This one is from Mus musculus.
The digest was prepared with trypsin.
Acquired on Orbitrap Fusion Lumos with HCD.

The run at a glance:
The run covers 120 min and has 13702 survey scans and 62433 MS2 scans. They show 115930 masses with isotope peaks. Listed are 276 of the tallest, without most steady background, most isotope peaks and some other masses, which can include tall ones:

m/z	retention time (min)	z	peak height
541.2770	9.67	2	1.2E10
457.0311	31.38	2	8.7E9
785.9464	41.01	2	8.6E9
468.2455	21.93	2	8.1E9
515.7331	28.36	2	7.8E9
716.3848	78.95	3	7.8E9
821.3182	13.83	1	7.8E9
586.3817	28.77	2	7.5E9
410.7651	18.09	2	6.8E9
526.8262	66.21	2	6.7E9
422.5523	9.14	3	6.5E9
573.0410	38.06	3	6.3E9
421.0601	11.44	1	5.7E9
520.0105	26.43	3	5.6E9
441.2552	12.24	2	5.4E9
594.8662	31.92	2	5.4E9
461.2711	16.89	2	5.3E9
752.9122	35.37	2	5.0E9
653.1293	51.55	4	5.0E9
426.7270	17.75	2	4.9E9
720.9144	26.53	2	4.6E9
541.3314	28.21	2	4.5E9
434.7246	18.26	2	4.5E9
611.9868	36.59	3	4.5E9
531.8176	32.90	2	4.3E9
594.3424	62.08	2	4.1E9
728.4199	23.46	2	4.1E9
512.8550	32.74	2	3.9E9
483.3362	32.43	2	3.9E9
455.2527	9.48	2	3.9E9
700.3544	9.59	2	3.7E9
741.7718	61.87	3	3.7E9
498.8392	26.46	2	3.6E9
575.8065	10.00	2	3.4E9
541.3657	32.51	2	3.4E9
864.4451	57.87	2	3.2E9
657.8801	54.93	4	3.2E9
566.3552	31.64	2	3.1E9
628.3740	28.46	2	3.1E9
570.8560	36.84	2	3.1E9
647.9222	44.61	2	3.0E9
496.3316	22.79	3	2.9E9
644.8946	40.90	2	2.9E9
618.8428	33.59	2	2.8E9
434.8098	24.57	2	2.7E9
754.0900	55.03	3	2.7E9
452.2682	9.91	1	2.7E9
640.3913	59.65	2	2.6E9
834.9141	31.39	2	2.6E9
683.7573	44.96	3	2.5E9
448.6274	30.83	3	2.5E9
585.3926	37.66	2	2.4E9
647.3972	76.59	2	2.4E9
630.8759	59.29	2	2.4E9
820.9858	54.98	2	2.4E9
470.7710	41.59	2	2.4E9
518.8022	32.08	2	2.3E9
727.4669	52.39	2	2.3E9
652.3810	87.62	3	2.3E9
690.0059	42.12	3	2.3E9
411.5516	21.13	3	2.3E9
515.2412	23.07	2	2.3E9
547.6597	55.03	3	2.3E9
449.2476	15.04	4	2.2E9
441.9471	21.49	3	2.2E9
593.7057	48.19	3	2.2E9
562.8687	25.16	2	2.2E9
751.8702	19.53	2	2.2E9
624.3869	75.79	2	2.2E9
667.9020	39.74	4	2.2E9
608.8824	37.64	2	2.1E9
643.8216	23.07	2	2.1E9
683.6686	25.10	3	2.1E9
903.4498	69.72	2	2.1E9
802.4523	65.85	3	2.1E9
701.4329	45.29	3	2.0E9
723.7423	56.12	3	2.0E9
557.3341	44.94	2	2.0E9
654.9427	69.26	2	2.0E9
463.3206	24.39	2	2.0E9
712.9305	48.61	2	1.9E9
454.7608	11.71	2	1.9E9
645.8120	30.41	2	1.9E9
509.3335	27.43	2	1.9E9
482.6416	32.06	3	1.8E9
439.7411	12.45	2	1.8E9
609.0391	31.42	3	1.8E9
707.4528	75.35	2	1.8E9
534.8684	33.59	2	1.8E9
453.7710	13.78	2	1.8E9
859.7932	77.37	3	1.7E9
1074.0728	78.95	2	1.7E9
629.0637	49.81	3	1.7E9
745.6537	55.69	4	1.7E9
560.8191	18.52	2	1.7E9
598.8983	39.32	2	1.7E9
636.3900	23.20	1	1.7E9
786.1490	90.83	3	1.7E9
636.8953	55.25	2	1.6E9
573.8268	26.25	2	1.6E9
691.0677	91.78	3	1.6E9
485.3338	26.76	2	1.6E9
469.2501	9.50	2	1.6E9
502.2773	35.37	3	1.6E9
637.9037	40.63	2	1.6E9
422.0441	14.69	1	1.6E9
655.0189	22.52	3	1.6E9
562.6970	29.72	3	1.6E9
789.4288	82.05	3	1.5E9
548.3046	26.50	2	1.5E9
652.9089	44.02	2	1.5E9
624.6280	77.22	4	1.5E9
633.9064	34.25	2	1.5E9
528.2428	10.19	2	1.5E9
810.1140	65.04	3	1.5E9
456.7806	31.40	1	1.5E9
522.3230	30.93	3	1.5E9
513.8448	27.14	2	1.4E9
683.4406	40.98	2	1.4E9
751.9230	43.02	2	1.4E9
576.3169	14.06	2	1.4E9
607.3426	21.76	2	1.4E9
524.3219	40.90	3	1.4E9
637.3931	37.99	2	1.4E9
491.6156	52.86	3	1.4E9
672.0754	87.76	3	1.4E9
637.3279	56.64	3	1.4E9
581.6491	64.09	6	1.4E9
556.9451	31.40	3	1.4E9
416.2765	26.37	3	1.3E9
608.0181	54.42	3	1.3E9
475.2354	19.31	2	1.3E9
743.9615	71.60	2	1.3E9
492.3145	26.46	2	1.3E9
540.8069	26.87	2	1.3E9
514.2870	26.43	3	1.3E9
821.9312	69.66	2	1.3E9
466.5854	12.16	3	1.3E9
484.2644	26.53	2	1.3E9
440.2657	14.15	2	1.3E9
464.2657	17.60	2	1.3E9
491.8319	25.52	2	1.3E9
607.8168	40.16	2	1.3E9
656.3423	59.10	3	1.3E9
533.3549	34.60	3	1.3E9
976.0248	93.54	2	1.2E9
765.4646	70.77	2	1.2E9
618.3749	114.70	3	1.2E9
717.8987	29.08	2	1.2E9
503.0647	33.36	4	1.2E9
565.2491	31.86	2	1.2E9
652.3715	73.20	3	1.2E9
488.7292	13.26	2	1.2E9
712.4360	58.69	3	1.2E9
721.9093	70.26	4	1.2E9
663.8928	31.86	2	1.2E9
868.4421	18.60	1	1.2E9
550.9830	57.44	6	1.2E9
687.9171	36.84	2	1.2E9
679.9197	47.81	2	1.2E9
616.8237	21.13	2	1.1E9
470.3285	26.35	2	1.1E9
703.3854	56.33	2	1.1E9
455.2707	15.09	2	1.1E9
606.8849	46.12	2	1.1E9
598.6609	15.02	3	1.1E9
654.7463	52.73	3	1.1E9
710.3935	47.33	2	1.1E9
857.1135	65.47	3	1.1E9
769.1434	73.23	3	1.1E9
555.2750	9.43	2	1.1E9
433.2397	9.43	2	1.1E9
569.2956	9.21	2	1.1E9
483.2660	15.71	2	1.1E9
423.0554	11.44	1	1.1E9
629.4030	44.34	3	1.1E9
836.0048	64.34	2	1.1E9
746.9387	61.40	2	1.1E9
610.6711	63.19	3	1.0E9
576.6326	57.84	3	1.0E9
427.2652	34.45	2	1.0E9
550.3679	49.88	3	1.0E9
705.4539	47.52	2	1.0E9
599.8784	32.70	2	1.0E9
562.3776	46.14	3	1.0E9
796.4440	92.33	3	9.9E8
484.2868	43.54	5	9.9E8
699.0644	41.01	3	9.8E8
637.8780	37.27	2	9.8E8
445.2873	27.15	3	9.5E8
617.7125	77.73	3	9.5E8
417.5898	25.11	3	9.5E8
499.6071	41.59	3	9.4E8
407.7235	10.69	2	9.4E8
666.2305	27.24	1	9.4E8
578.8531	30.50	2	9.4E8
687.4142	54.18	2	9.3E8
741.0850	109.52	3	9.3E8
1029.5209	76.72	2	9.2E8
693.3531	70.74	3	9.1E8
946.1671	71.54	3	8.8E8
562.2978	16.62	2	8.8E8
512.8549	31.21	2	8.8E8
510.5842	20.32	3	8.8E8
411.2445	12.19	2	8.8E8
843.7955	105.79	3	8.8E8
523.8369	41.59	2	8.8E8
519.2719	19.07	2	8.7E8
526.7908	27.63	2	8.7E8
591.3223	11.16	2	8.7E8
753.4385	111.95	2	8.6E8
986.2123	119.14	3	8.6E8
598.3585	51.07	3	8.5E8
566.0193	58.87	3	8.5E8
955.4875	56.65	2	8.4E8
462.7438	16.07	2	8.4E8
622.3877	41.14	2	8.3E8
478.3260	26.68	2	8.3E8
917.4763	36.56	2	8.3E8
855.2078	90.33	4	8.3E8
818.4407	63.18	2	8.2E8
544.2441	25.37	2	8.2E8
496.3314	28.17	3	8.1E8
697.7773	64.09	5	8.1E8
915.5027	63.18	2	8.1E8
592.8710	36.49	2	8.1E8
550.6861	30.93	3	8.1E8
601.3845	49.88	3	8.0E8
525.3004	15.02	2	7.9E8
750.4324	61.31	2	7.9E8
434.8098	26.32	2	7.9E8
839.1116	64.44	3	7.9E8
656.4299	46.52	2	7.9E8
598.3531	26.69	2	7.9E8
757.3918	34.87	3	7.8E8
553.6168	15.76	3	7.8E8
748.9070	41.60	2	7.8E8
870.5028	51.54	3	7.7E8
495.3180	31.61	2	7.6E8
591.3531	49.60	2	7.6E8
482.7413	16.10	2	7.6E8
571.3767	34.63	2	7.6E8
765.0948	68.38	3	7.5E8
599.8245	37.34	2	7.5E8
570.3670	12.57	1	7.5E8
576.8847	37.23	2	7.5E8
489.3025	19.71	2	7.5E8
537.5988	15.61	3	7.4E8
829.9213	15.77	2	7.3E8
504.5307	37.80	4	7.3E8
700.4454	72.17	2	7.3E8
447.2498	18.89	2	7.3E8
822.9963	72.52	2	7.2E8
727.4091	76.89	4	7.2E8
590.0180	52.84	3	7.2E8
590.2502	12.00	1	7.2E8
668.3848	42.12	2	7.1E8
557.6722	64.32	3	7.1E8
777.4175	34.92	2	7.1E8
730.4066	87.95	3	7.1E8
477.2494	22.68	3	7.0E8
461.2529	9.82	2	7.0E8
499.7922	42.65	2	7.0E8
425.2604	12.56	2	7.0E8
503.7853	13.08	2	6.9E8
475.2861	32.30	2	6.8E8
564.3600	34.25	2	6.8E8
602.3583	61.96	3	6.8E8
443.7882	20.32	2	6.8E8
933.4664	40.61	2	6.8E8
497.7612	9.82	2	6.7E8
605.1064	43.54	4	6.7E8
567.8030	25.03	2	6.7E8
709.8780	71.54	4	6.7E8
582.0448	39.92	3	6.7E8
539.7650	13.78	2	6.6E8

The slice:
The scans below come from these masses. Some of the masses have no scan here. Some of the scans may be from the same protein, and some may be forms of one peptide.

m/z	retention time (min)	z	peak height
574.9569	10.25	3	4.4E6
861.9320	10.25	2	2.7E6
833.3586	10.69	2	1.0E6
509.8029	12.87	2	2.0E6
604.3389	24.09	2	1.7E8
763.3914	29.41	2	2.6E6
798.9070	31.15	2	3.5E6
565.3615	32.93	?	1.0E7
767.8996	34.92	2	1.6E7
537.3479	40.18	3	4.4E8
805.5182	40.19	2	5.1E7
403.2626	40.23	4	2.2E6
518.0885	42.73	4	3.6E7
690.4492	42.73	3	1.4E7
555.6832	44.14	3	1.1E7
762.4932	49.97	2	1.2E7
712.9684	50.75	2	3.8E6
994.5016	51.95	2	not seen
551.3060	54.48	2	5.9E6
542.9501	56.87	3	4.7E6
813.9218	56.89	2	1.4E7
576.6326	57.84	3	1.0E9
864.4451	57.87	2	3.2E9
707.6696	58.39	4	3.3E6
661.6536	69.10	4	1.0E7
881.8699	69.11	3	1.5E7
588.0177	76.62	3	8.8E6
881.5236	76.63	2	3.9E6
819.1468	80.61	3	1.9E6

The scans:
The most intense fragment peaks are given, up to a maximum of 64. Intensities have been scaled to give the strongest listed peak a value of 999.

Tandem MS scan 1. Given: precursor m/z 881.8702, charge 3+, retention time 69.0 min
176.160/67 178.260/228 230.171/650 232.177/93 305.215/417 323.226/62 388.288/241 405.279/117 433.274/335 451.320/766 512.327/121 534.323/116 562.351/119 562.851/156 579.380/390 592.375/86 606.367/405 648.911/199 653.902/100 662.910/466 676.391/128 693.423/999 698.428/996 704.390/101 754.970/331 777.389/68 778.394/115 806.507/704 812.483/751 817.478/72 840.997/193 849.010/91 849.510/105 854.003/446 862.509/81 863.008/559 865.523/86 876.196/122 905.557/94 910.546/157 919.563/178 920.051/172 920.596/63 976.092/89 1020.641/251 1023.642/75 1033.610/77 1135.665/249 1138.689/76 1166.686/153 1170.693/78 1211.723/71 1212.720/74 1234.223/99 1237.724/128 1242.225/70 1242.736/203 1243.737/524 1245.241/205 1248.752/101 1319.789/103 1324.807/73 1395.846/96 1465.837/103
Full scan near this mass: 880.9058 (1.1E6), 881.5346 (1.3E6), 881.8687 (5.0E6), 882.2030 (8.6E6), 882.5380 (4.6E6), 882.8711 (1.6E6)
Peptide call: (tmtpro)-QTGK(tmtpro)TSIAIDTIINQK(tmtpro)
Certainty: 99%
Alternative assignments: n/a
Protein: ATP synthase F(1) complex subunit alpha, mitochondrial (Atp5f1a, Q03265)
Fragment matches:
693.423: y3+
698.428: b8++
451.320: y1+
812.483: b10++
806.507: y4+
863.008: b11++
662.910: b7++
854.003: b11-H2O++
305.215: tag ion
606.367: b6++
579.380: y2+
433.274: b1+
754.970: b9++
1020.641: y6+
1135.665: y7+
910.546: b12-H2O++
562.851: b5++
676.391: y3-NH3+
876.196: prec-NH3+++
512.327: b4++
562.351: y2-NH3+
405.279: a1+
534.323: b2+
1319.789: y9+
1248.752: y8+
653.902: b7-H2O++
1395.846: b8+
976.092: b13++
1023.642: b4+
1212.720: b6+ M+1
1324.807: b7+
1211.723: b6+

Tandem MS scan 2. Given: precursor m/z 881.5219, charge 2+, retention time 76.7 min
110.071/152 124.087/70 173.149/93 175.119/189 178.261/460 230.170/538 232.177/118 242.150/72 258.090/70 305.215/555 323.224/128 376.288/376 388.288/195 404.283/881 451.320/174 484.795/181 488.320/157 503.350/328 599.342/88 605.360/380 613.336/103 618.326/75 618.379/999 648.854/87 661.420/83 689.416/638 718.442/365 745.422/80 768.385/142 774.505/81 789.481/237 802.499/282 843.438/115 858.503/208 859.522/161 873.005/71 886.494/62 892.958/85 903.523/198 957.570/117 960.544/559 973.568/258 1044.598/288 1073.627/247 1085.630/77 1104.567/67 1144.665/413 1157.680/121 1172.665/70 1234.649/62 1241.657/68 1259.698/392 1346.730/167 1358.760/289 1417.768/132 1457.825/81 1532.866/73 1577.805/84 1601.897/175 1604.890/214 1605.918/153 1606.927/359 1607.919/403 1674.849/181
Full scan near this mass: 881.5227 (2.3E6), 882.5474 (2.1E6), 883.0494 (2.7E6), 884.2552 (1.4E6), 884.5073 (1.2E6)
Peptide call: (tmtpro)-VVDALGNAID(-h2o)GK(tmtpro)
Certainty: 90%
Alternative assignments: n/a
Protein: ATP synthase F(1) complex subunit alpha, mitochondrial (Atp5f1a, Q03265)
Fragment matches:
618.379: b3+
404.283: b1+
689.416: b4+
960.544: y7+
305.215: tag ion
1144.665: y9+
1259.698: y10+
605.360: y3+
376.288: a1+
718.442: y4+
503.350: b2+
1358.760: y11+
1044.598: b8+
802.499: b5+
973.568: b7+
1073.627: y8+
789.481: y5+
903.523: y6+
451.320: y1+
859.522: b6+
1157.680: b9+
661.420: a4+
774.505: a5+
242.150: internal ALG
873.005: prec-NH3++
886.494: y6-NH3+

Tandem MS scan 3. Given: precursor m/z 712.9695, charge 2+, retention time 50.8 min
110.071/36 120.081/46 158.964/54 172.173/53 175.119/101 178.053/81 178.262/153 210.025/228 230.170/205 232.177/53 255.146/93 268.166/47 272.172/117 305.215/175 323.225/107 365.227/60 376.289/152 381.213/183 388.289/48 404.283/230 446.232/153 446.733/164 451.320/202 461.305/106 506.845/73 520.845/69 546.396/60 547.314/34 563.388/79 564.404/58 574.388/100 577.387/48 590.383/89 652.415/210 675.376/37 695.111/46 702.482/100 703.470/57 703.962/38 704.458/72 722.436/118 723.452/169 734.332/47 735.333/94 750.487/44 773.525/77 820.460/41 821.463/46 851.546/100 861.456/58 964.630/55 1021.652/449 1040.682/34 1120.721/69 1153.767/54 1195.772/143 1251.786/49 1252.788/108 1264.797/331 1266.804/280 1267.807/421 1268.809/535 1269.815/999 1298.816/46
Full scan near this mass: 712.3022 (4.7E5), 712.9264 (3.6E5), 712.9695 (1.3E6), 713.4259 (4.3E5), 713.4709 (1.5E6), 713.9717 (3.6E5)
Peptide call: VGLK(tmtpro)APGIIPR
Certainty: 65%
Alternative assignments: other (confidence 35%)
Protein: ATP synthase F(1) complex subunit alpha, mitochondrial (Atp5f1a, Q03265), if the peptide is right
Fragment matches:
652.415: y6+
305.215: tag ion
723.452: y7+
272.172: y2+
175.119: y1+
702.482: b4+
255.146: y2-NH3+
773.525: b5+
704.458: prec-NH3++
520.845: b8++
1153.767: b9+
577.387: b9++
703.962: prec-H2O++
1040.682: b8+

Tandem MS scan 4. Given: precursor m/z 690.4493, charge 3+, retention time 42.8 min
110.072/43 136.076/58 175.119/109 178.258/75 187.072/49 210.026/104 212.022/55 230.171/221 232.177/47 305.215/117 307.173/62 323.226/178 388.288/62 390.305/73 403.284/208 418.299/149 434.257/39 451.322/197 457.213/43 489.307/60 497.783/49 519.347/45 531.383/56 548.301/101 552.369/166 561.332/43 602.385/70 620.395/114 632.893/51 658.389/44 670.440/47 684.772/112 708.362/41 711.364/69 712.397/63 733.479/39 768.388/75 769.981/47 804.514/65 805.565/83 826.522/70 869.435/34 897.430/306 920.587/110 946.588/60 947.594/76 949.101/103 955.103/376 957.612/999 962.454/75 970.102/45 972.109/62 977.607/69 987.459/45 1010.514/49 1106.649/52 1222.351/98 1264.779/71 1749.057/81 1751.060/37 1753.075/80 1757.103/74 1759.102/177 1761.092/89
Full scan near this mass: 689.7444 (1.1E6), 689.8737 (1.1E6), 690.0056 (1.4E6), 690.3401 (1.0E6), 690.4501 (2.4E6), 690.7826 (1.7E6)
Peptide call: (tmtpro)-LIK(tmtpro)EGDVVK(tmtpro)R
Certainty: 99%
Alternative assignments: n/a
Protein: ATP synthase F(1) complex subunit alpha, mitochondrial (Atp5f1a, Q03265)
Fragment matches:
403.284: y4++
418.299: b1+
305.215: tag ion
684.772: prec-NH3+++
920.587: y5+
175.119: y1+
805.565: y4+
390.305: a1+
1264.779: b6+
826.522: y9++
977.607: y6+
489.307: y6++
531.383: b2+
1106.649: y7+
632.893: b6++
769.981: y8++
Probable co-eluting peptide: (tmtpro)-ENYGELADC(cam)C(cam)TK(tmtpro) [z=3] - y1+ 451.322, b2+ 548.301, y2+ 552.369, b3+ 711.364, y3+ 712.397, b4+ 768.388, b5+ 897.430, y5+ 987.459, b6+ 1010.514

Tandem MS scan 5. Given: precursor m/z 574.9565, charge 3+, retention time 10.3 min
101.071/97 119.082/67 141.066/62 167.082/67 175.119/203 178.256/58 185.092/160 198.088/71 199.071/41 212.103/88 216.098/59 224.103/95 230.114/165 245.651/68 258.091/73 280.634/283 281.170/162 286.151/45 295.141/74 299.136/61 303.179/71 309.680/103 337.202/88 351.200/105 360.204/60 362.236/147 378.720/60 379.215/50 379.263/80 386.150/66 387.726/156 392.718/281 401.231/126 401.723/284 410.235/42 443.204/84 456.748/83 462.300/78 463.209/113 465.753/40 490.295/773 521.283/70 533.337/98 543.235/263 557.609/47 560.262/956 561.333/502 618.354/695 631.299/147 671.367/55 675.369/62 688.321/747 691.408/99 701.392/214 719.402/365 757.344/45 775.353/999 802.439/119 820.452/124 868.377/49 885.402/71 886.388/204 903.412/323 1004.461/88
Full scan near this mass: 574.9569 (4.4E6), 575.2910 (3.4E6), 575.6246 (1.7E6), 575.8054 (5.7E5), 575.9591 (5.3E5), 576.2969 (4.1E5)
Peptide call: (tmtpro)-GQAGTTQSGAPC(cam)QR
Certainty: 99%
Alternative assignments: n/a
Protein: Coagulation factor XII (F12, Q80YC5)
Fragment matches:
775.353: y7+
560.262: y4+
490.295: b2+
688.321: y6+
618.354: b4+
561.333: b3+
719.402: b5+
903.412: y8+
280.634: y4++
543.235: y4-NH3+
701.392: b5-H2O+
886.388: y8-NH3+
175.119: y1+
230.114: internal TQ
362.236: b1+
631.299: y5+
820.452: b6+
802.439: b6-H2O+
463.209: y3+
691.408: a5+
533.337: a3+
101.071: immonium Q
212.103: internal TQ-H2O
1004.461: y9+
443.204: y8-H2O++
462.300: a2+
258.091: internal PC(cam)
198.088: internal QS-H2O
303.179: y2+
885.402: y8-H2O+
386.150: internal PC(cam)Q
216.098: internal QS
286.151: y2-NH3+
757.344: y7-H2O+

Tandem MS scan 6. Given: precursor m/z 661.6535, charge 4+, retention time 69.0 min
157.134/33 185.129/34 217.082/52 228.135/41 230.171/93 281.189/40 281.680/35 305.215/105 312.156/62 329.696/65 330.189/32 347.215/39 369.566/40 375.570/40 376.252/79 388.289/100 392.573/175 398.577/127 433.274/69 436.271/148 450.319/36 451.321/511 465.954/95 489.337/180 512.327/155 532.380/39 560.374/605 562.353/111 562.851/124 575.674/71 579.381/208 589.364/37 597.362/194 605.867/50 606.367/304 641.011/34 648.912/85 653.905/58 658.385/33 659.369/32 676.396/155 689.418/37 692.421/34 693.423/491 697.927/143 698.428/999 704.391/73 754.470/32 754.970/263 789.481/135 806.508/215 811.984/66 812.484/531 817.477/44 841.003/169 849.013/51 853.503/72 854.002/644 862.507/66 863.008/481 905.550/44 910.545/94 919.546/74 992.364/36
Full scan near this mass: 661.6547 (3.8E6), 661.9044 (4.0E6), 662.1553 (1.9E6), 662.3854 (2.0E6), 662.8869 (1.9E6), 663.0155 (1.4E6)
Same neutral mass as scan 1, at another charge and at about the same time. The peaks in common include that scan's b8++, b9++, b10++, b11++, y1+, y2+, y3+ and y4+.
Peptide call: (tmtpro)-QTGK(tmtpro)TSIAIDTIINQK(tmtpro)
Certainty: 99%
Alternative assignments: n/a
Protein: ATP synthase F(1) complex subunit alpha, mitochondrial (Atp5f1a, Q03265)
Fragment matches:
698.428: b8++
854.002: b11-H2O++
812.484: b10++
451.321: y1+
693.423: y3+
863.008: b11++
606.367: b6++
754.970: b9++
806.508: y4+
579.381: y2+
597.362: b6-H2O++
512.327: b4++
676.396: y3-NH3+
789.481: y4-NH3+
562.851: b5++
562.353: y2-NH3+
305.215: tag ion
910.545: b12-H2O++
919.546: b12++
433.274: b1+
653.905: b7-H2O++
217.082: internal DT
228.135: internal IN
347.215: y3++
689.418: b8-H2O++
281.680: y2-NH3++
185.129: internal IA
157.134: internal IA-CO

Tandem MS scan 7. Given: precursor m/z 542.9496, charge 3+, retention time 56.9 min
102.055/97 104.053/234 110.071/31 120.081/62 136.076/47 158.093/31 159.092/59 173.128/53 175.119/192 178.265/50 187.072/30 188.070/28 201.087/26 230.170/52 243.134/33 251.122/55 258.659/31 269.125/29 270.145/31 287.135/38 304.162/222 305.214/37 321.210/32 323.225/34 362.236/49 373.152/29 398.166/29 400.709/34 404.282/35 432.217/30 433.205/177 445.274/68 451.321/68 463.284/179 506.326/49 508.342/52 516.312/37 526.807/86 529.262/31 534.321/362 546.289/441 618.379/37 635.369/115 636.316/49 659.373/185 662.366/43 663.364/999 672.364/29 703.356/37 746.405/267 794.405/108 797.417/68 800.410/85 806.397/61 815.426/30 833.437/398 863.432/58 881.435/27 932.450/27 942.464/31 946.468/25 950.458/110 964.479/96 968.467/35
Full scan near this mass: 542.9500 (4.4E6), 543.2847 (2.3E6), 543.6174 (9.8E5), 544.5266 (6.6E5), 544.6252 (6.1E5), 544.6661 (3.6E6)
Peptide call: (tmtpro)-GTAEMSSILEER
Certainty: 99%
Alternative assignments: n/a
Protein: ATP synthase F(1) complex subunit alpha, mitochondrial (Atp5f1a, Q03265)
Fragment matches:
663.364: b4+
546.289: y4+
833.437: y7+
534.321: b3+
746.405: y6+
104.053: immonium M
304.162: y2+
175.119: y1+
659.373: y5+
463.284: b2+
433.205: y3+
635.369: a4+
950.458: b7-H2O+
794.405: b5+
102.055: immonium E
964.479: y8+
445.274: b2-H2O+
863.432: b6-H2O+
506.326: a3+
362.236: b1+
287.135: y2-NH3+
516.312: b3-H2O+
305.214: tag ion
968.467: b7+
243.134: internal LE
529.262: y4-NH3+
158.093: y1-NH3+
815.426: y7-H2O+
881.435: b6+
201.087: internal AE
946.468: y8-H2O+

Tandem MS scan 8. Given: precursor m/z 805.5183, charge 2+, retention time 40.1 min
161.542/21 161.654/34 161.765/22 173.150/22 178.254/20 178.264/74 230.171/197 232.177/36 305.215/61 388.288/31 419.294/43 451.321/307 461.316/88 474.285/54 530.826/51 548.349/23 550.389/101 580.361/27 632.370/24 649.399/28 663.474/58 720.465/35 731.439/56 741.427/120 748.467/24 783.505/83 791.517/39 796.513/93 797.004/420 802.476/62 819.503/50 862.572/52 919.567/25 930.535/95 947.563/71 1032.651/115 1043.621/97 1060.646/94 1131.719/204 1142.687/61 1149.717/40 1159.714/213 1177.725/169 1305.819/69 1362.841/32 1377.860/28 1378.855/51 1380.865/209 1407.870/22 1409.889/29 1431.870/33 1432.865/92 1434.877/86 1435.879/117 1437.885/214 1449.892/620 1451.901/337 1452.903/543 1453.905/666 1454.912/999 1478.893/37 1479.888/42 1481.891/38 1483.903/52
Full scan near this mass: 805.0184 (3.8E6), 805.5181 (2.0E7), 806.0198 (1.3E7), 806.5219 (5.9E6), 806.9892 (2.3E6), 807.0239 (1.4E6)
Peptide call: (tmtpro)-RSTVAQLVK(tmtpro)
Certainty: 99%
Alternative assignments: n/a
Protein: ATP synthase F(1) complex subunit alpha, mitochondrial (Atp5f1a, Q03265)
Fragment matches:
797.004: prec-NH3++
451.321: y1+
1159.714: b8+
1131.719: a8+
1032.651: a7+
550.389: y2+
1043.621: b7-NH3+
930.535: b6-NH3+
1060.646: b7+
796.513: prec-H2O++
461.316: b1+
947.563: b6+
802.476: b5-NH3+
305.215: tag ion
1142.687: b8-NH3+
663.474: y3+
731.439: b4-NH3+
474.285: b6++
862.572: y5+
530.826: b7++
819.503: b5+
1149.717: y8+
720.465: a4+
649.399: b3+
580.361: b8++
919.567: a6+
632.370: b3-NH3+
748.467: b4+
548.349: b2+

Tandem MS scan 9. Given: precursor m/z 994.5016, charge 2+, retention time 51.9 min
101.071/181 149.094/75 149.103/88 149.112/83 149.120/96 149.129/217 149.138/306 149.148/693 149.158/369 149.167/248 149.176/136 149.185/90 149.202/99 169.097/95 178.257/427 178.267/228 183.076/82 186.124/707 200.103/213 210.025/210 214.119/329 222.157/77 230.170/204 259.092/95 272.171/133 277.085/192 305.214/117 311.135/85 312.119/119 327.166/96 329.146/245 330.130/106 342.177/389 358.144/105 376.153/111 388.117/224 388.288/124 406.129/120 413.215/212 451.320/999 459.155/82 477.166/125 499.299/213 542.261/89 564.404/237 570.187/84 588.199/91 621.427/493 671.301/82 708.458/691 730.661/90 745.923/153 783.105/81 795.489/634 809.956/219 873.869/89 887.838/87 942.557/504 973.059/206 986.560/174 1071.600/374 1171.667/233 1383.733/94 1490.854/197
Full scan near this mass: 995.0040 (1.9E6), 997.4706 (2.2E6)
Peptide call: NVQAEEM(ox)VEFSSGLK(tmtpro)
Certainty: 99%
Alternative assignments: n/a
Protein: ATP synthase F(1) complex subunit alpha, mitochondrial (Atp5f1a, Q03265)
Fragment matches:
451.320: y1+
186.124: a2+
708.458: y4+
795.489: y5+
942.557: y6+
621.427: y3+
342.177: b3+
1071.600: y7+
214.119: b2+
329.146: internal QAE
564.404: y2+
388.117: internal EEM(ox)-H2O
200.103: internal QA
413.215: b4+
277.085: internal EM(ox)
101.071: immonium Q
477.166: internal AEEM(ox)
406.129: internal EEM(ox)
312.119: internal AEE-H2O
305.214: tag ion
376.153: internal EM(ox)V
330.130: internal AEE
358.144: internal EM(ox)V-H2O
259.092: internal EE
542.261: b5+
311.135: internal QAE-H2O
671.301: b6+

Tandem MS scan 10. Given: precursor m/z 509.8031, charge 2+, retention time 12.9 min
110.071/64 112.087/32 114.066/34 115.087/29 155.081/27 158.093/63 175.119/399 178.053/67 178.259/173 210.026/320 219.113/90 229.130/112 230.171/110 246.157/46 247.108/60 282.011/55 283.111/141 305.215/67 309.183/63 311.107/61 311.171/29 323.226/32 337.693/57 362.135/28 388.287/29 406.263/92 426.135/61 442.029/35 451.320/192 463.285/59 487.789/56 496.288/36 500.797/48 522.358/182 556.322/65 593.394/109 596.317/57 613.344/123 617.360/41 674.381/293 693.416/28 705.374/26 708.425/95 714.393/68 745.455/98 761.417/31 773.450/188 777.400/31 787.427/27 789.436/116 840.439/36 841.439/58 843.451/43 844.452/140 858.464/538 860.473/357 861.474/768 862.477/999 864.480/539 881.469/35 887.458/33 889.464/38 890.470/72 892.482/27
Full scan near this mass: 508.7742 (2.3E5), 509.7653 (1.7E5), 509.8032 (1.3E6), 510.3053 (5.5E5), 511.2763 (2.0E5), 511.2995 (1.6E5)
Peptide call: (tmtpro)-TGPGGVAR
Certainty: 99%
Alternative assignments: n/a
Protein: Coagulation factor XII (F12, Q80YC5)
Fragment matches:
175.119: y1+
674.381: b5+
773.450: b6+
613.344: y7+
229.130: y2-NH3+
745.455: a6+
406.263: b1+
305.215: tag ion
556.322: y6+
158.093: y1-NH3+
463.285: b2+
596.317: y7-NH3+
500.797: prec-H2O++
246.157: y2+
617.360: b4+
112.087: immonium R-NH3

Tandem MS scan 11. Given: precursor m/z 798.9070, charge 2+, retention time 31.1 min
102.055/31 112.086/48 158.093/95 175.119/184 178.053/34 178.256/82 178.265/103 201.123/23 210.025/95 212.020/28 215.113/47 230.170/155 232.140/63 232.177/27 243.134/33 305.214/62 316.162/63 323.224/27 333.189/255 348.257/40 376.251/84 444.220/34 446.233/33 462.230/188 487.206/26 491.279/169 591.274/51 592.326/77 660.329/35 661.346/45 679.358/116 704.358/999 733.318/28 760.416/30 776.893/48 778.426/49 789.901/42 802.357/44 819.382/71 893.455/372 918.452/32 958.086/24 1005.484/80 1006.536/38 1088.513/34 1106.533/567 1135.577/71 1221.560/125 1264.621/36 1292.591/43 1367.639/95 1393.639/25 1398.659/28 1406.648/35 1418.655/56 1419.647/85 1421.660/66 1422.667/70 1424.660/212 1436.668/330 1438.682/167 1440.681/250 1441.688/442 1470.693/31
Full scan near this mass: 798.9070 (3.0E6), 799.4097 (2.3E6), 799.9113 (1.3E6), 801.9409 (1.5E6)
Peptide call: (tmtpro)-ADTSVDLEETGR
Certainty: 99%
Alternative assignments: n/a
Protein: ATP synthase F(1) complex subunit alpha, mitochondrial (Atp5f1a, Q03265)
Fragment matches:
704.358: y6+
1106.533: y10+
893.455: b6+
333.189: y3+
462.230: y4+
175.119: y1+
491.279: b2+
1221.560: y11+
679.358: b4+
158.093: y1-NH3+
376.251: b1+
1005.484: y9+
592.326: b3+
1135.577: b8+
819.382: y7+
232.140: y2+
316.162: y3-NH3+
305.214: tag ion
591.274: y5+
778.426: b5+
112.086: immonium R-NH3
215.113: y2-NH3+
661.346: b4-H2O+
802.357: y7-NH3+
789.901: prec-H2O++
348.257: a1+
1006.536: b7+
1264.621: b9+
444.220: y4-H2O+
1088.513: y10-H2O+
243.134: internal LE
918.452: y8+
102.055: immonium E
760.416: b5-H2O+
487.206: internal DLEE

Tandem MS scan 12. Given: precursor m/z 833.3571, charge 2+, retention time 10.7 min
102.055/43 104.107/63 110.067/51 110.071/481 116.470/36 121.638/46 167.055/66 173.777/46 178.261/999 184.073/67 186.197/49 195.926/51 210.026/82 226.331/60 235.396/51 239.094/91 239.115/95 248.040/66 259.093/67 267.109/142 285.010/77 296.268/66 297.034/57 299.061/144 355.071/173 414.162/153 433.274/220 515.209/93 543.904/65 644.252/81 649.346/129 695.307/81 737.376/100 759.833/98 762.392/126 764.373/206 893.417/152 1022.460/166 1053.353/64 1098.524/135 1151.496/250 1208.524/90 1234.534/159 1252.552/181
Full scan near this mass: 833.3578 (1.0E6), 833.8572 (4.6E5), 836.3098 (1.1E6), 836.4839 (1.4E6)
Peptide call: (tmtpro)-QTDDEEETHEE
Certainty: 99%
Alternative assignments: n/a
Protein: KxDL motif-containing protein 1 (Kxd1, Q80XH1)
Fragment matches:
110.071: immonium H
1151.496: b7+
433.274: b1+
764.373: b4+
1252.552: b8+
1022.460: b6+
1234.534: b8-H2O+
414.162: y3+
893.417: b5+
267.109: internal HE
649.346: b3+
759.833: b10++
239.115: internal TH
515.209: y4+
644.252: y5+
695.307: b9++
259.093: y2-H2O+
102.055: immonium E

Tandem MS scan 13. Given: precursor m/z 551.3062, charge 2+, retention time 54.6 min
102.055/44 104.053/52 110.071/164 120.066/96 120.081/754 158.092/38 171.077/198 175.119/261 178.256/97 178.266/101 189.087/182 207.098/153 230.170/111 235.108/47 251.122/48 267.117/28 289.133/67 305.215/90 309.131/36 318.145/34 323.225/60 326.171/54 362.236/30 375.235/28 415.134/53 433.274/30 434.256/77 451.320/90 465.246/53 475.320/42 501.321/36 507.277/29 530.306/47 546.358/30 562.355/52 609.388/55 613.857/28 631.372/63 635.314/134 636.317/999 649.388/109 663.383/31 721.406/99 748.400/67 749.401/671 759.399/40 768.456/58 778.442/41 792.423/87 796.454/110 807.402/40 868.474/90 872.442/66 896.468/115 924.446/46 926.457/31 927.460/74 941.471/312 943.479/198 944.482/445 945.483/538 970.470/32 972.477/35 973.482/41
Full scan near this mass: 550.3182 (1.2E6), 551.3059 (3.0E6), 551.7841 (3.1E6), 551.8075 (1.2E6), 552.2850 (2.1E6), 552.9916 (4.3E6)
Peptide call: (tmtpro)-GLSSFMR
Certainty: 99%
Alternative assignments: n/a
Protein: Coagulation factor XII (F12, Q80YC5)
Fragment matches:
120.081: immonium F
175.119: y1+
796.454: b5+
649.388: b4+
305.215: tag ion
289.133: y2-NH3+
631.372: b4-H2O+
768.456: a5+
562.355: b3+
104.053: immonium M
475.320: b2+
778.442: b5-H2O+
158.092: y1-NH3+
362.236: b1+

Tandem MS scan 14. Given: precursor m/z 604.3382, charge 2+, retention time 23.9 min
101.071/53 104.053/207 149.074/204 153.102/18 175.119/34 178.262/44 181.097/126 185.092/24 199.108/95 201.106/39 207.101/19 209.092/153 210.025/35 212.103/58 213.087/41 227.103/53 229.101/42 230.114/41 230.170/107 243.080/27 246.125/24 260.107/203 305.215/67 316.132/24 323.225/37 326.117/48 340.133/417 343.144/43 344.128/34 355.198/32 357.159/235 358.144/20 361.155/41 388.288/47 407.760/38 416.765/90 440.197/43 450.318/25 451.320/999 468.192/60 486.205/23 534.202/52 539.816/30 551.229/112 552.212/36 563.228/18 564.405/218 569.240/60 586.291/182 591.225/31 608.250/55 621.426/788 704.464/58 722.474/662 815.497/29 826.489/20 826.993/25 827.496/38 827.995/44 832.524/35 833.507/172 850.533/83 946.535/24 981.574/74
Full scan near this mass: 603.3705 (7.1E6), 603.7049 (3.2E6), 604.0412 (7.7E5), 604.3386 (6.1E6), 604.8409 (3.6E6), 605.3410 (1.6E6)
Peptide call: EPMQTGIK(tmtpro)
Certainty: 80%
Alternative assignments: EPMQTGLK(tmtpro) (confidence 15%)
Protein: ATP synthase F(1) complex subunit alpha, mitochondrial (Atp5f1a, Q03265)
Fragment matches under the best match:
451.320: y1+
621.426: y3+
722.474: y4+
340.133: b3-H2O+
357.159: internal PMQ
564.405: y2+
104.053: immonium M
260.107: internal MQ
833.507: y5-NH3+
209.092: b2-H2O+
199.108: a2+
416.765: y5-H2O++
850.533: y5+
981.574: y6+
305.215: tag ion
569.240: b5-H2O+
468.192: b4-H2O+
704.464: y4-H2O+
212.103: internal QT-H2O
101.071: immonium Q
227.103: b2+
343.144: internal MQT-H2O
229.101: internal PM
361.155: internal MQT
230.114: internal QT
201.106: internal PM-CO
832.524: y5-H2O+
539.816: y7++
486.205: b4+
358.144: b3+

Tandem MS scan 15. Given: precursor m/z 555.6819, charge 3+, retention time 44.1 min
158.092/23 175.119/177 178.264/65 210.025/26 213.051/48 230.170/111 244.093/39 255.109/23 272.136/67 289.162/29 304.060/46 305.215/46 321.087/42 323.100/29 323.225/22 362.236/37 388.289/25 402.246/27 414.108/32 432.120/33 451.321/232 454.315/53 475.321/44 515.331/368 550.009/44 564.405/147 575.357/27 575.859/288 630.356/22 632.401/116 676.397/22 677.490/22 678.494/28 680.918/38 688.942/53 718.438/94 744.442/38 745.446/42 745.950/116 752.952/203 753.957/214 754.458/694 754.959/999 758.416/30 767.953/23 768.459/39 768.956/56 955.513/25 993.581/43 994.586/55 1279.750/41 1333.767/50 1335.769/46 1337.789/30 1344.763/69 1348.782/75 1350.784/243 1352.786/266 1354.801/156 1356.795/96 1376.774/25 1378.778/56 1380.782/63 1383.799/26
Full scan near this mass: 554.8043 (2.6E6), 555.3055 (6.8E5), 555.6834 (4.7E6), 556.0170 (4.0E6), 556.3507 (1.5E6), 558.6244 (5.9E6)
Peptide call: (tmtpro)-GIK(tmtpro)QDLINR
Certainty: 99%
Alternative assignments: n/a
Protein: SAP domain-containing ribonucleoprotein (Sarnp, Q9D1J3)
Fragment matches:
515.331: y4+
575.859: b5++
175.119: y1+
632.401: b6++
272.136: y2-NH3+
454.315: b3++
688.942: b7++
305.215: tag ion
475.321: b2+
550.009: prec-NH3+++
362.236: b1+
758.416: y6+
289.162: y2+
402.246: y3+
158.092: y1-NH3+
630.356: y5+
676.397: internal K(tmtpro)QD

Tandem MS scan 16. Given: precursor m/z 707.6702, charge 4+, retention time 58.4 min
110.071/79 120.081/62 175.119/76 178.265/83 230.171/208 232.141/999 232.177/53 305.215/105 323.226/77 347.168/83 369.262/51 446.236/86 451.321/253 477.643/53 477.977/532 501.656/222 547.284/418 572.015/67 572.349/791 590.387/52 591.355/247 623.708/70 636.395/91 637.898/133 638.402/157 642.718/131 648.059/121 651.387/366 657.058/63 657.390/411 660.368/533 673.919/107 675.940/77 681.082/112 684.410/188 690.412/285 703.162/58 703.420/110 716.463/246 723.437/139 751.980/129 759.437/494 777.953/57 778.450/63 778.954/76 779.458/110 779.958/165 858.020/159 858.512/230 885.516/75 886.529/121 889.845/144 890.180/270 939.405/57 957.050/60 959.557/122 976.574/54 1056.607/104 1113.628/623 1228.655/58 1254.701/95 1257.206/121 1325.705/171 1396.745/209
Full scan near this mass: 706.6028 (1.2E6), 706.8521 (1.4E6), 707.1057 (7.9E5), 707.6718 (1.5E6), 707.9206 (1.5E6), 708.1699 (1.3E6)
Peptide call: (tmtpro)-K(tmtpro)FK(tmtpro)DAPDGPTVVLTVDGR
Certainty: 99%
Alternative assignments: n/a
Protein: Coagulation factor XII (F12, Q80YC5)
Fragment matches:
232.141: y2+
572.349: b7+++
1113.628: y11+
660.368: y6+
477.977: b4+++
759.437: y7+
547.284: y5+
657.390: b10+++
690.412: b11+++
591.355: b8+++
716.463: b4++
858.512: y8+
501.656: b5+++
1396.745: y14+
1325.705: y13+
858.020: b7++
723.437: b12+++
751.980: b5++
959.557: y9+
886.529: b8++
305.215: tag ion
1056.607: y10+
446.236: y4+
347.168: y3+
175.119: y1+
623.708: b9+++
120.081: immonium F
703.162: prec-H2O++++
1228.655: y12+
976.574: b10-H2O++
369.262: b1++

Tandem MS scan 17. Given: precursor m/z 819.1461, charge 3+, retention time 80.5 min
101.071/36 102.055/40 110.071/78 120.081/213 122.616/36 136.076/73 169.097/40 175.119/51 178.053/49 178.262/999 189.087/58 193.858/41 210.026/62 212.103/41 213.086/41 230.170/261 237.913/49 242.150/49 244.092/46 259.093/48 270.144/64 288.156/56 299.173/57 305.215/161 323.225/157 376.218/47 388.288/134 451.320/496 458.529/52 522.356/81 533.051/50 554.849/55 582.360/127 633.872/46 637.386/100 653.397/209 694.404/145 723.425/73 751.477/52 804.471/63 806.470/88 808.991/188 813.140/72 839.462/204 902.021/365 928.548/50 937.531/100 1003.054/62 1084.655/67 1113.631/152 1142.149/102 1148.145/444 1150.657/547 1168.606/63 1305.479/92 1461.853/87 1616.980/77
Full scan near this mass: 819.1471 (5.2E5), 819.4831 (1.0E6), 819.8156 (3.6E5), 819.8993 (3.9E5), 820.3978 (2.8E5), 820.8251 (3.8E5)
Peptide call: STVAQLVK(tmtpro)RLTDADAMK(tmtpro)
Certainty: 99%
Alternative assignments: n/a
Protein: ATP synthase F(1) complex subunit alpha, mitochondrial (Atp5f1a, Q03265)
Fragment matches:
451.320: y1+
902.021: b14++
653.397: y3+
839.462: y5+
808.991: b12++
305.215: tag ion
582.360: y2+
937.531: b15++
1616.980: b12+
723.425: y14+++
813.140: prec-H2O+++
1084.655: y14++
270.144: b3-H2O+
1168.606: y8+
1003.054: b16++
189.087: b2+
299.173: internal VAQ
288.156: b3+
751.477: b11++
928.548: y11++
101.071: immonium Q

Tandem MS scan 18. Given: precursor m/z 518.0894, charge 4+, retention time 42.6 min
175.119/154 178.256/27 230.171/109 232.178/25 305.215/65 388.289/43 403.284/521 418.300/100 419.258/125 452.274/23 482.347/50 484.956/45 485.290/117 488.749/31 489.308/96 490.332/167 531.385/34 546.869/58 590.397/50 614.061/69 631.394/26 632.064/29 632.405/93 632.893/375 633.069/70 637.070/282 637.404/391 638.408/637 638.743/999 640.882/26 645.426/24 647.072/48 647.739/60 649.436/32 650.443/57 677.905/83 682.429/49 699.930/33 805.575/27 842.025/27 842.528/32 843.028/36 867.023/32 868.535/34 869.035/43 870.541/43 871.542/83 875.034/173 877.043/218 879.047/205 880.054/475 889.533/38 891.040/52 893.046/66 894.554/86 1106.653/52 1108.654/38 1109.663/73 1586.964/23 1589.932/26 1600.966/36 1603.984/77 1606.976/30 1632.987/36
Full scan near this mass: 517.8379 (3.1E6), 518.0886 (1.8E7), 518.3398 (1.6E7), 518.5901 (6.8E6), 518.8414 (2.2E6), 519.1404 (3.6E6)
Same neutral mass as scan 4, in a different charge state and at about the same time. Recurring here: scan 4's b1+, b2+, b6++, y1+, y4++, y6++ and y7+.
Peptide call: (tmtpro)-LIK(tmtpro)EGDVVK(tmtpro)R
Certainty: 99%
Alternative assignments: n/a
Protein: ATP synthase F(1) complex subunit alpha, mitochondrial (Atp5f1a, Q03265)
Fragment matches:
403.284: y4++
632.893: b6++
175.119: y1+
418.300: b1+
489.308: y6++
305.215: tag ion
546.869: b4++
1106.653: y7+
590.397: y2-NH3+
482.347: b3++
682.429: b7++
531.385: b2+

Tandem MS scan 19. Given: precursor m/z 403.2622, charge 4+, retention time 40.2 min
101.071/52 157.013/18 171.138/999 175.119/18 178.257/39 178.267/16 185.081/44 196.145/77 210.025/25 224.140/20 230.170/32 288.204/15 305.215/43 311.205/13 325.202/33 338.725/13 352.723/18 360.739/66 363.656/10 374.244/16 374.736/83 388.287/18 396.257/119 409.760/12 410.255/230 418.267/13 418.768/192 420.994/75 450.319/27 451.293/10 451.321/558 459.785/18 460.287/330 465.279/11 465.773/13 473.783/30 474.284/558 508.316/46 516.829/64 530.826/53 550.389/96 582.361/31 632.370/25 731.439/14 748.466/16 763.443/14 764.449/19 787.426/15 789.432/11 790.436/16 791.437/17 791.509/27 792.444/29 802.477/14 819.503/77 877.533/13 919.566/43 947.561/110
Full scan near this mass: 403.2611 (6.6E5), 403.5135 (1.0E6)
Same neutral mass as scan 8, at another charge and at about the same time. Shared peaks include that scan's b4+, b5+, b6+, b6++, b7++, y1+ and y2+.
Peptide call: (tmtpro)-RSTVAQLVK(tmtpro)
Certainty: 99%
Alternative assignments: n/a
Protein: ATP synthase F(1) complex subunit alpha, mitochondrial (Atp5f1a, Q03265)
Fragment matches:
451.321: y1+
474.284: b6++
410.255: b5++
947.561: b6+
550.389: y2+
374.736: b4++
819.503: b5+
530.826: b7++
101.071: immonium Q
305.215: tag ion
919.566: a6+
325.202: b3++
791.509: a5+
632.370: b3-NH3+
748.466: b4+
802.477: b5-NH3+
731.439: b4-NH3+
465.773: b6-NH3++
465.279: b6-H2O++

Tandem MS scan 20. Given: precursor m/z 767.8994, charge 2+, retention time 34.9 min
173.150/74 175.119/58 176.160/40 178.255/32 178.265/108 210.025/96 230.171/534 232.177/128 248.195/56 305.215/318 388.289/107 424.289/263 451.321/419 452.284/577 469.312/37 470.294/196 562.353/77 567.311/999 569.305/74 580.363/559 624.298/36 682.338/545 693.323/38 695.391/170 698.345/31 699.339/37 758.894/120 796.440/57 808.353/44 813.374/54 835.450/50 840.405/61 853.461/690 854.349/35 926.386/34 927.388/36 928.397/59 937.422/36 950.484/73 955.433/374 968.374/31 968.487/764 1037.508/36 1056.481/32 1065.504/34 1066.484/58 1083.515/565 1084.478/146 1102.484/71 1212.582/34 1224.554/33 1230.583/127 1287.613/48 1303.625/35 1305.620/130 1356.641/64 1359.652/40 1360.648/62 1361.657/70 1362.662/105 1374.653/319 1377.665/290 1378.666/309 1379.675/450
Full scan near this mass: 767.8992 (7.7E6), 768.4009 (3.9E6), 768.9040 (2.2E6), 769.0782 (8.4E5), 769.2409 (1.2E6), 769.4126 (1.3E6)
Peptide call: (tmtpro)-FN(deam)DGTDEK(tmtpro)
Certainty: 99%
Alternative assignments: n/a
Protein: ATP synthase F(1) complex subunit alpha, mitochondrial (Atp5f1a, Q03265)
Fragment matches:
567.311: b2+
968.487: y6+
853.461: y5+
452.284: b1+
1083.515: y7+
580.363: y2+
682.338: b3+
451.321: y1+
955.433: b6+
305.215: tag ion
424.289: a1+
695.391: y3+
1084.478: b7+
758.894: prec-H2O++
562.353: y2-H2O+
950.484: y6-H2O+
840.405: b5+
796.440: y4+
835.450: y5-H2O+
937.422: b6-H2O+
1065.504: y7-H2O+
1056.481: a7+

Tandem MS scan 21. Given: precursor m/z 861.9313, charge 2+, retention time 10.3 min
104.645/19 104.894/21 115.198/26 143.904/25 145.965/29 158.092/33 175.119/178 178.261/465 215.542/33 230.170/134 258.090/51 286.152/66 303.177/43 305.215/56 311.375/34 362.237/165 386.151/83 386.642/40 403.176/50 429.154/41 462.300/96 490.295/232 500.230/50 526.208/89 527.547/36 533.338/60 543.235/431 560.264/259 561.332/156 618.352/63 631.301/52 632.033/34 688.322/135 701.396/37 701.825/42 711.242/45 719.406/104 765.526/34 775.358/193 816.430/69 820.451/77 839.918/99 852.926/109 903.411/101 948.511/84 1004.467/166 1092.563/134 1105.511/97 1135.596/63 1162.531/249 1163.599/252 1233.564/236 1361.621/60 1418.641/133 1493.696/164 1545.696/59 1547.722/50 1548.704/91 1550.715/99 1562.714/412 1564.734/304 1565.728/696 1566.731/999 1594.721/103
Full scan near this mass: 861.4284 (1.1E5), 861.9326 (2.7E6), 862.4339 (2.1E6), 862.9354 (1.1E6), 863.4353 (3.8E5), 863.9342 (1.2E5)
The same neutral mass as scan 5, in a different charge state and at about the same time. Shared peaks include scan 5's y1+, y2+, y4+, y5+, y6+, y7+, y8+ and y9+.
Peptide call: (tmtpro)-GQAGTTQSGAPC(cam)QR
Certainty: 99%
Alternative assignments: n/a
Protein: Coagulation factor XII (F12, Q80YC5)
Fragment matches:
543.235: y4-NH3+
560.264: y4+
1163.599: b10+
1162.531: y11+
1233.564: y12+
490.295: b2+
775.358: y7+
175.119: y1+
1004.467: y9+
362.237: b1+
561.332: b3+
688.322: y6+
1092.563: b9+
852.926: prec-H2O++
719.406: b5+
903.411: y8+
1105.511: y10+
462.300: a2+
948.511: b7+
386.151: internal PC(cam)Q
820.451: b6+
286.152: y2-NH3+
618.352: b4+
533.338: a3+
1361.621: y13+
305.215: tag ion
631.301: y5+
258.090: internal PC(cam)
303.177: y2+
701.396: b5-H2O+
158.092: y1-NH3+

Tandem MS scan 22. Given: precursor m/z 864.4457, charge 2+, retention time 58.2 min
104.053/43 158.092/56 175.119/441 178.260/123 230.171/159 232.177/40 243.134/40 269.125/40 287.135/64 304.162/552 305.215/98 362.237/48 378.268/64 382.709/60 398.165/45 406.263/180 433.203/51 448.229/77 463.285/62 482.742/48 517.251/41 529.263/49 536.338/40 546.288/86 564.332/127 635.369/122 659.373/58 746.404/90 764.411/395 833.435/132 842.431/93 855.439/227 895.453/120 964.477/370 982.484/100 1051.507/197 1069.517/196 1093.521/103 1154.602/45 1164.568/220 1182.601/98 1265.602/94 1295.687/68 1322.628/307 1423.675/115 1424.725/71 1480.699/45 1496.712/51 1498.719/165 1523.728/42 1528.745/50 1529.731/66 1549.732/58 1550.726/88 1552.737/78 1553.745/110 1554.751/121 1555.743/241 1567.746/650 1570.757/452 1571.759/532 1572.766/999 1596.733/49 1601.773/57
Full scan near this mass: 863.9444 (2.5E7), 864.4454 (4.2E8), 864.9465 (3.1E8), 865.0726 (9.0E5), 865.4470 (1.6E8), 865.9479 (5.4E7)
Relative to scan 7, the neutral mass is about 101.05 Da heavier. Shared peaks include scan 7's y1+, y2+, y3+, y4+, y5+, y6+, y7+ and y8+. Moved by the same mass: that scan's b1+ to 463.285 (b2+ here), b2+ to 564.332 (b3+ here), b3+ to 635.369 (b4+ here), b4+ to 764.411 (b5+ here), b5+ to 895.453 (b6+ here).
Peptide call: (tmtpro)-TGTAEMSSILEER
Certainty: 99%
Alternative assignments: n/a
Protein: ATP synthase F(1) complex subunit alpha, mitochondrial (Atp5f1a, Q03265)
Fragment matches:
304.162: y2+
175.119: y1+
764.411: b5+
964.477: y8+
1322.628: y12+
855.439: prec-H2O++
1164.568: y10+
1051.507: b8-H2O+
1069.517: b8+
406.263: b1+
833.435: y7+
564.332: b3+
635.369: b4+
895.453: b6+
1093.521: y9+
982.484: b7+
305.215: tag ion
1182.601: b9+
1265.602: y11+
746.404: y6+
546.288: y4+
1424.725: b11+
1295.687: b10+
378.268: a1+
287.135: y2-NH3+
463.285: b2+
659.373: y5+
158.092: y1-NH3+
433.203: y3+
529.263: y4-NH3+
482.742: y8++
1154.602: a9+
104.053: immonium M
243.134: internal LE
536.338: a3+

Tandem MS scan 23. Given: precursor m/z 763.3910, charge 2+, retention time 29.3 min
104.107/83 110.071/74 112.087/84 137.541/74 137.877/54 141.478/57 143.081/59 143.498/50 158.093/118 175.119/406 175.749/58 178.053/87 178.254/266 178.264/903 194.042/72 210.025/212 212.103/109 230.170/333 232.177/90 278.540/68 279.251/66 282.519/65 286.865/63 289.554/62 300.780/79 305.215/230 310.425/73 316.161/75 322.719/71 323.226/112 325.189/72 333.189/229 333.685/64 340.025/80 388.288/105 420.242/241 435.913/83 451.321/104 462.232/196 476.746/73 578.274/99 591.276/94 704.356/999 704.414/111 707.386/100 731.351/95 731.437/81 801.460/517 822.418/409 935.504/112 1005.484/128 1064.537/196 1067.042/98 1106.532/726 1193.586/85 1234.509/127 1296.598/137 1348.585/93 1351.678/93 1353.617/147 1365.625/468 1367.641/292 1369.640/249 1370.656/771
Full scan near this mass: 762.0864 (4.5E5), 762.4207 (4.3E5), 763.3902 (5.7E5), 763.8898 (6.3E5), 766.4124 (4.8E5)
Against scan 11, the neutral mass is about 71.03 Da lighter. The peaks in common include that scan's y1+, y3+, y4+, y5+, y6+, y9+ and y10+. Shifted by that mass: scan 11's b2+ to 420.242 (b1+ here), b5+ to 707.386 (b4+ here), b6+ to 822.418 (b5+ here), b7+ to 935.504 (b6+ here), b8+ to 1064.537 (b7+ here).
Peptide call: (tmtpro)-DTSVDLEETGR
Certainty: 99%
Alternative assignments: n/a
Protein: ATP synthase F(1) complex subunit alpha, mitochondrial (Atp5f1a, Q03265)
Fragment matches:
704.356: y6+
1106.532: y10+
822.418: b5+
175.119: y1+
420.242: b1+
305.215: tag ion
333.189: y3+
462.232: y4+
1064.537: b7+
1005.484: y9+
158.093: y1-NH3+
935.504: b6+
707.386: b4+
591.276: y5+
1193.586: b8+
112.087: immonium R-NH3
316.161: y3-NH3+

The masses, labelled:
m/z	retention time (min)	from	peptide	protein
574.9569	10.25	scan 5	(tmtpro)-GQAGTTQSGAPC(cam)QR	F12
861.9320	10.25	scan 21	(tmtpro)-GQAGTTQSGAPC(cam)QR	F12
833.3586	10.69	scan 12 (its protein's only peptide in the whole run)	(tmtpro)-QTDDEEETHEE	Kxd1 (rests on one peptide)
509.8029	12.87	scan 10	(tmtpro)-TGPGGVAR	F12
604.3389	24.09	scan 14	EPMQTGIK(tmtpro) (I or L uncertain)	Atp5f1a
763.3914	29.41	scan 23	(tmtpro)-DTSVDLEETGR	Atp5f1a
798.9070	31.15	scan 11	(tmtpro)-ADTSVDLEETGR	Atp5f1a
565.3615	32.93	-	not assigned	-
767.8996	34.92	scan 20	(tmtpro)-FN(deam)DGTDEK(tmtpro)	Atp5f1a
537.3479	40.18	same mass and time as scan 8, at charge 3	(tmtpro)-RSTVAQLVK(tmtpro)	Atp5f1a
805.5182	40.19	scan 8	(tmtpro)-RSTVAQLVK(tmtpro)	Atp5f1a
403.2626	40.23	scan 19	(tmtpro)-RSTVAQLVK(tmtpro)	Atp5f1a
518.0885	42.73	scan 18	(tmtpro)-LIK(tmtpro)EGDVVK(tmtpro)R	Atp5f1a
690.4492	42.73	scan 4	(tmtpro)-LIK(tmtpro)EGDVVK(tmtpro)R	Atp5f1a
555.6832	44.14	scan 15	(tmtpro)-GIK(tmtpro)QDLINR	Sarnp
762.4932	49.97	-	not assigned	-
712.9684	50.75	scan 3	VGLK(tmtpro)APGIIPR (uncertain)	Atp5f1a, if the peptide is right
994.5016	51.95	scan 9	NVQAEEM(ox)VEFSSGLK(tmtpro)	Atp5f1a
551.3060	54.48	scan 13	(tmtpro)-GLSSFMR	F12
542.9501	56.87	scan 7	(tmtpro)-GTAEMSSILEER	Atp5f1a
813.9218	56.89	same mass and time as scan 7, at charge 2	(tmtpro)-GTAEMSSILEER	Atp5f1a
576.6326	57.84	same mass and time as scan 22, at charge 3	(tmtpro)-TGTAEMSSILEER	Atp5f1a
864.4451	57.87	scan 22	(tmtpro)-TGTAEMSSILEER	Atp5f1a
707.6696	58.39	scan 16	(tmtpro)-K(tmtpro)FK(tmtpro)DAPDGPTVVLTVDGR	F12
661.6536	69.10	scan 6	(tmtpro)-QTGK(tmtpro)TSIAIDTIINQK(tmtpro)	Atp5f1a
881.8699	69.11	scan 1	(tmtpro)-QTGK(tmtpro)TSIAIDTIINQK(tmtpro)	Atp5f1a
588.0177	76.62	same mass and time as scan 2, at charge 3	(tmtpro)-VVDALGNAID(-h2o)GK(tmtpro)	Atp5f1a
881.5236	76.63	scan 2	(tmtpro)-VVDALGNAID(-h2o)GK(tmtpro)	Atp5f1a
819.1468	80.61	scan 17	STVAQLVK(tmtpro)RLTDADAMK(tmtpro)	Atp5f1a

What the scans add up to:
- Scans 1, 2, 4, 6, 7, 8, 9, 11, 14, 17, 18, 19, 20, 22 and 23: 12 peptides of ATP synthase F(1) complex subunit alpha, mitochondrial (Atp5f1a, Q03265). These scans cover residues 46-58, 62-73, 89-103, 124-133, 150-161, 187-194, 215-230, 232-239 and 253-270 of its 553 residues. Scan 3 may belong here too.
- Scans 5, 10, 13, 16 and 21: 4 peptides of Coagulation factor XII (F12, Q80YC5). These scans cover residues 28-45, 153-160, 227-240 and 348-354 of its 597 residues.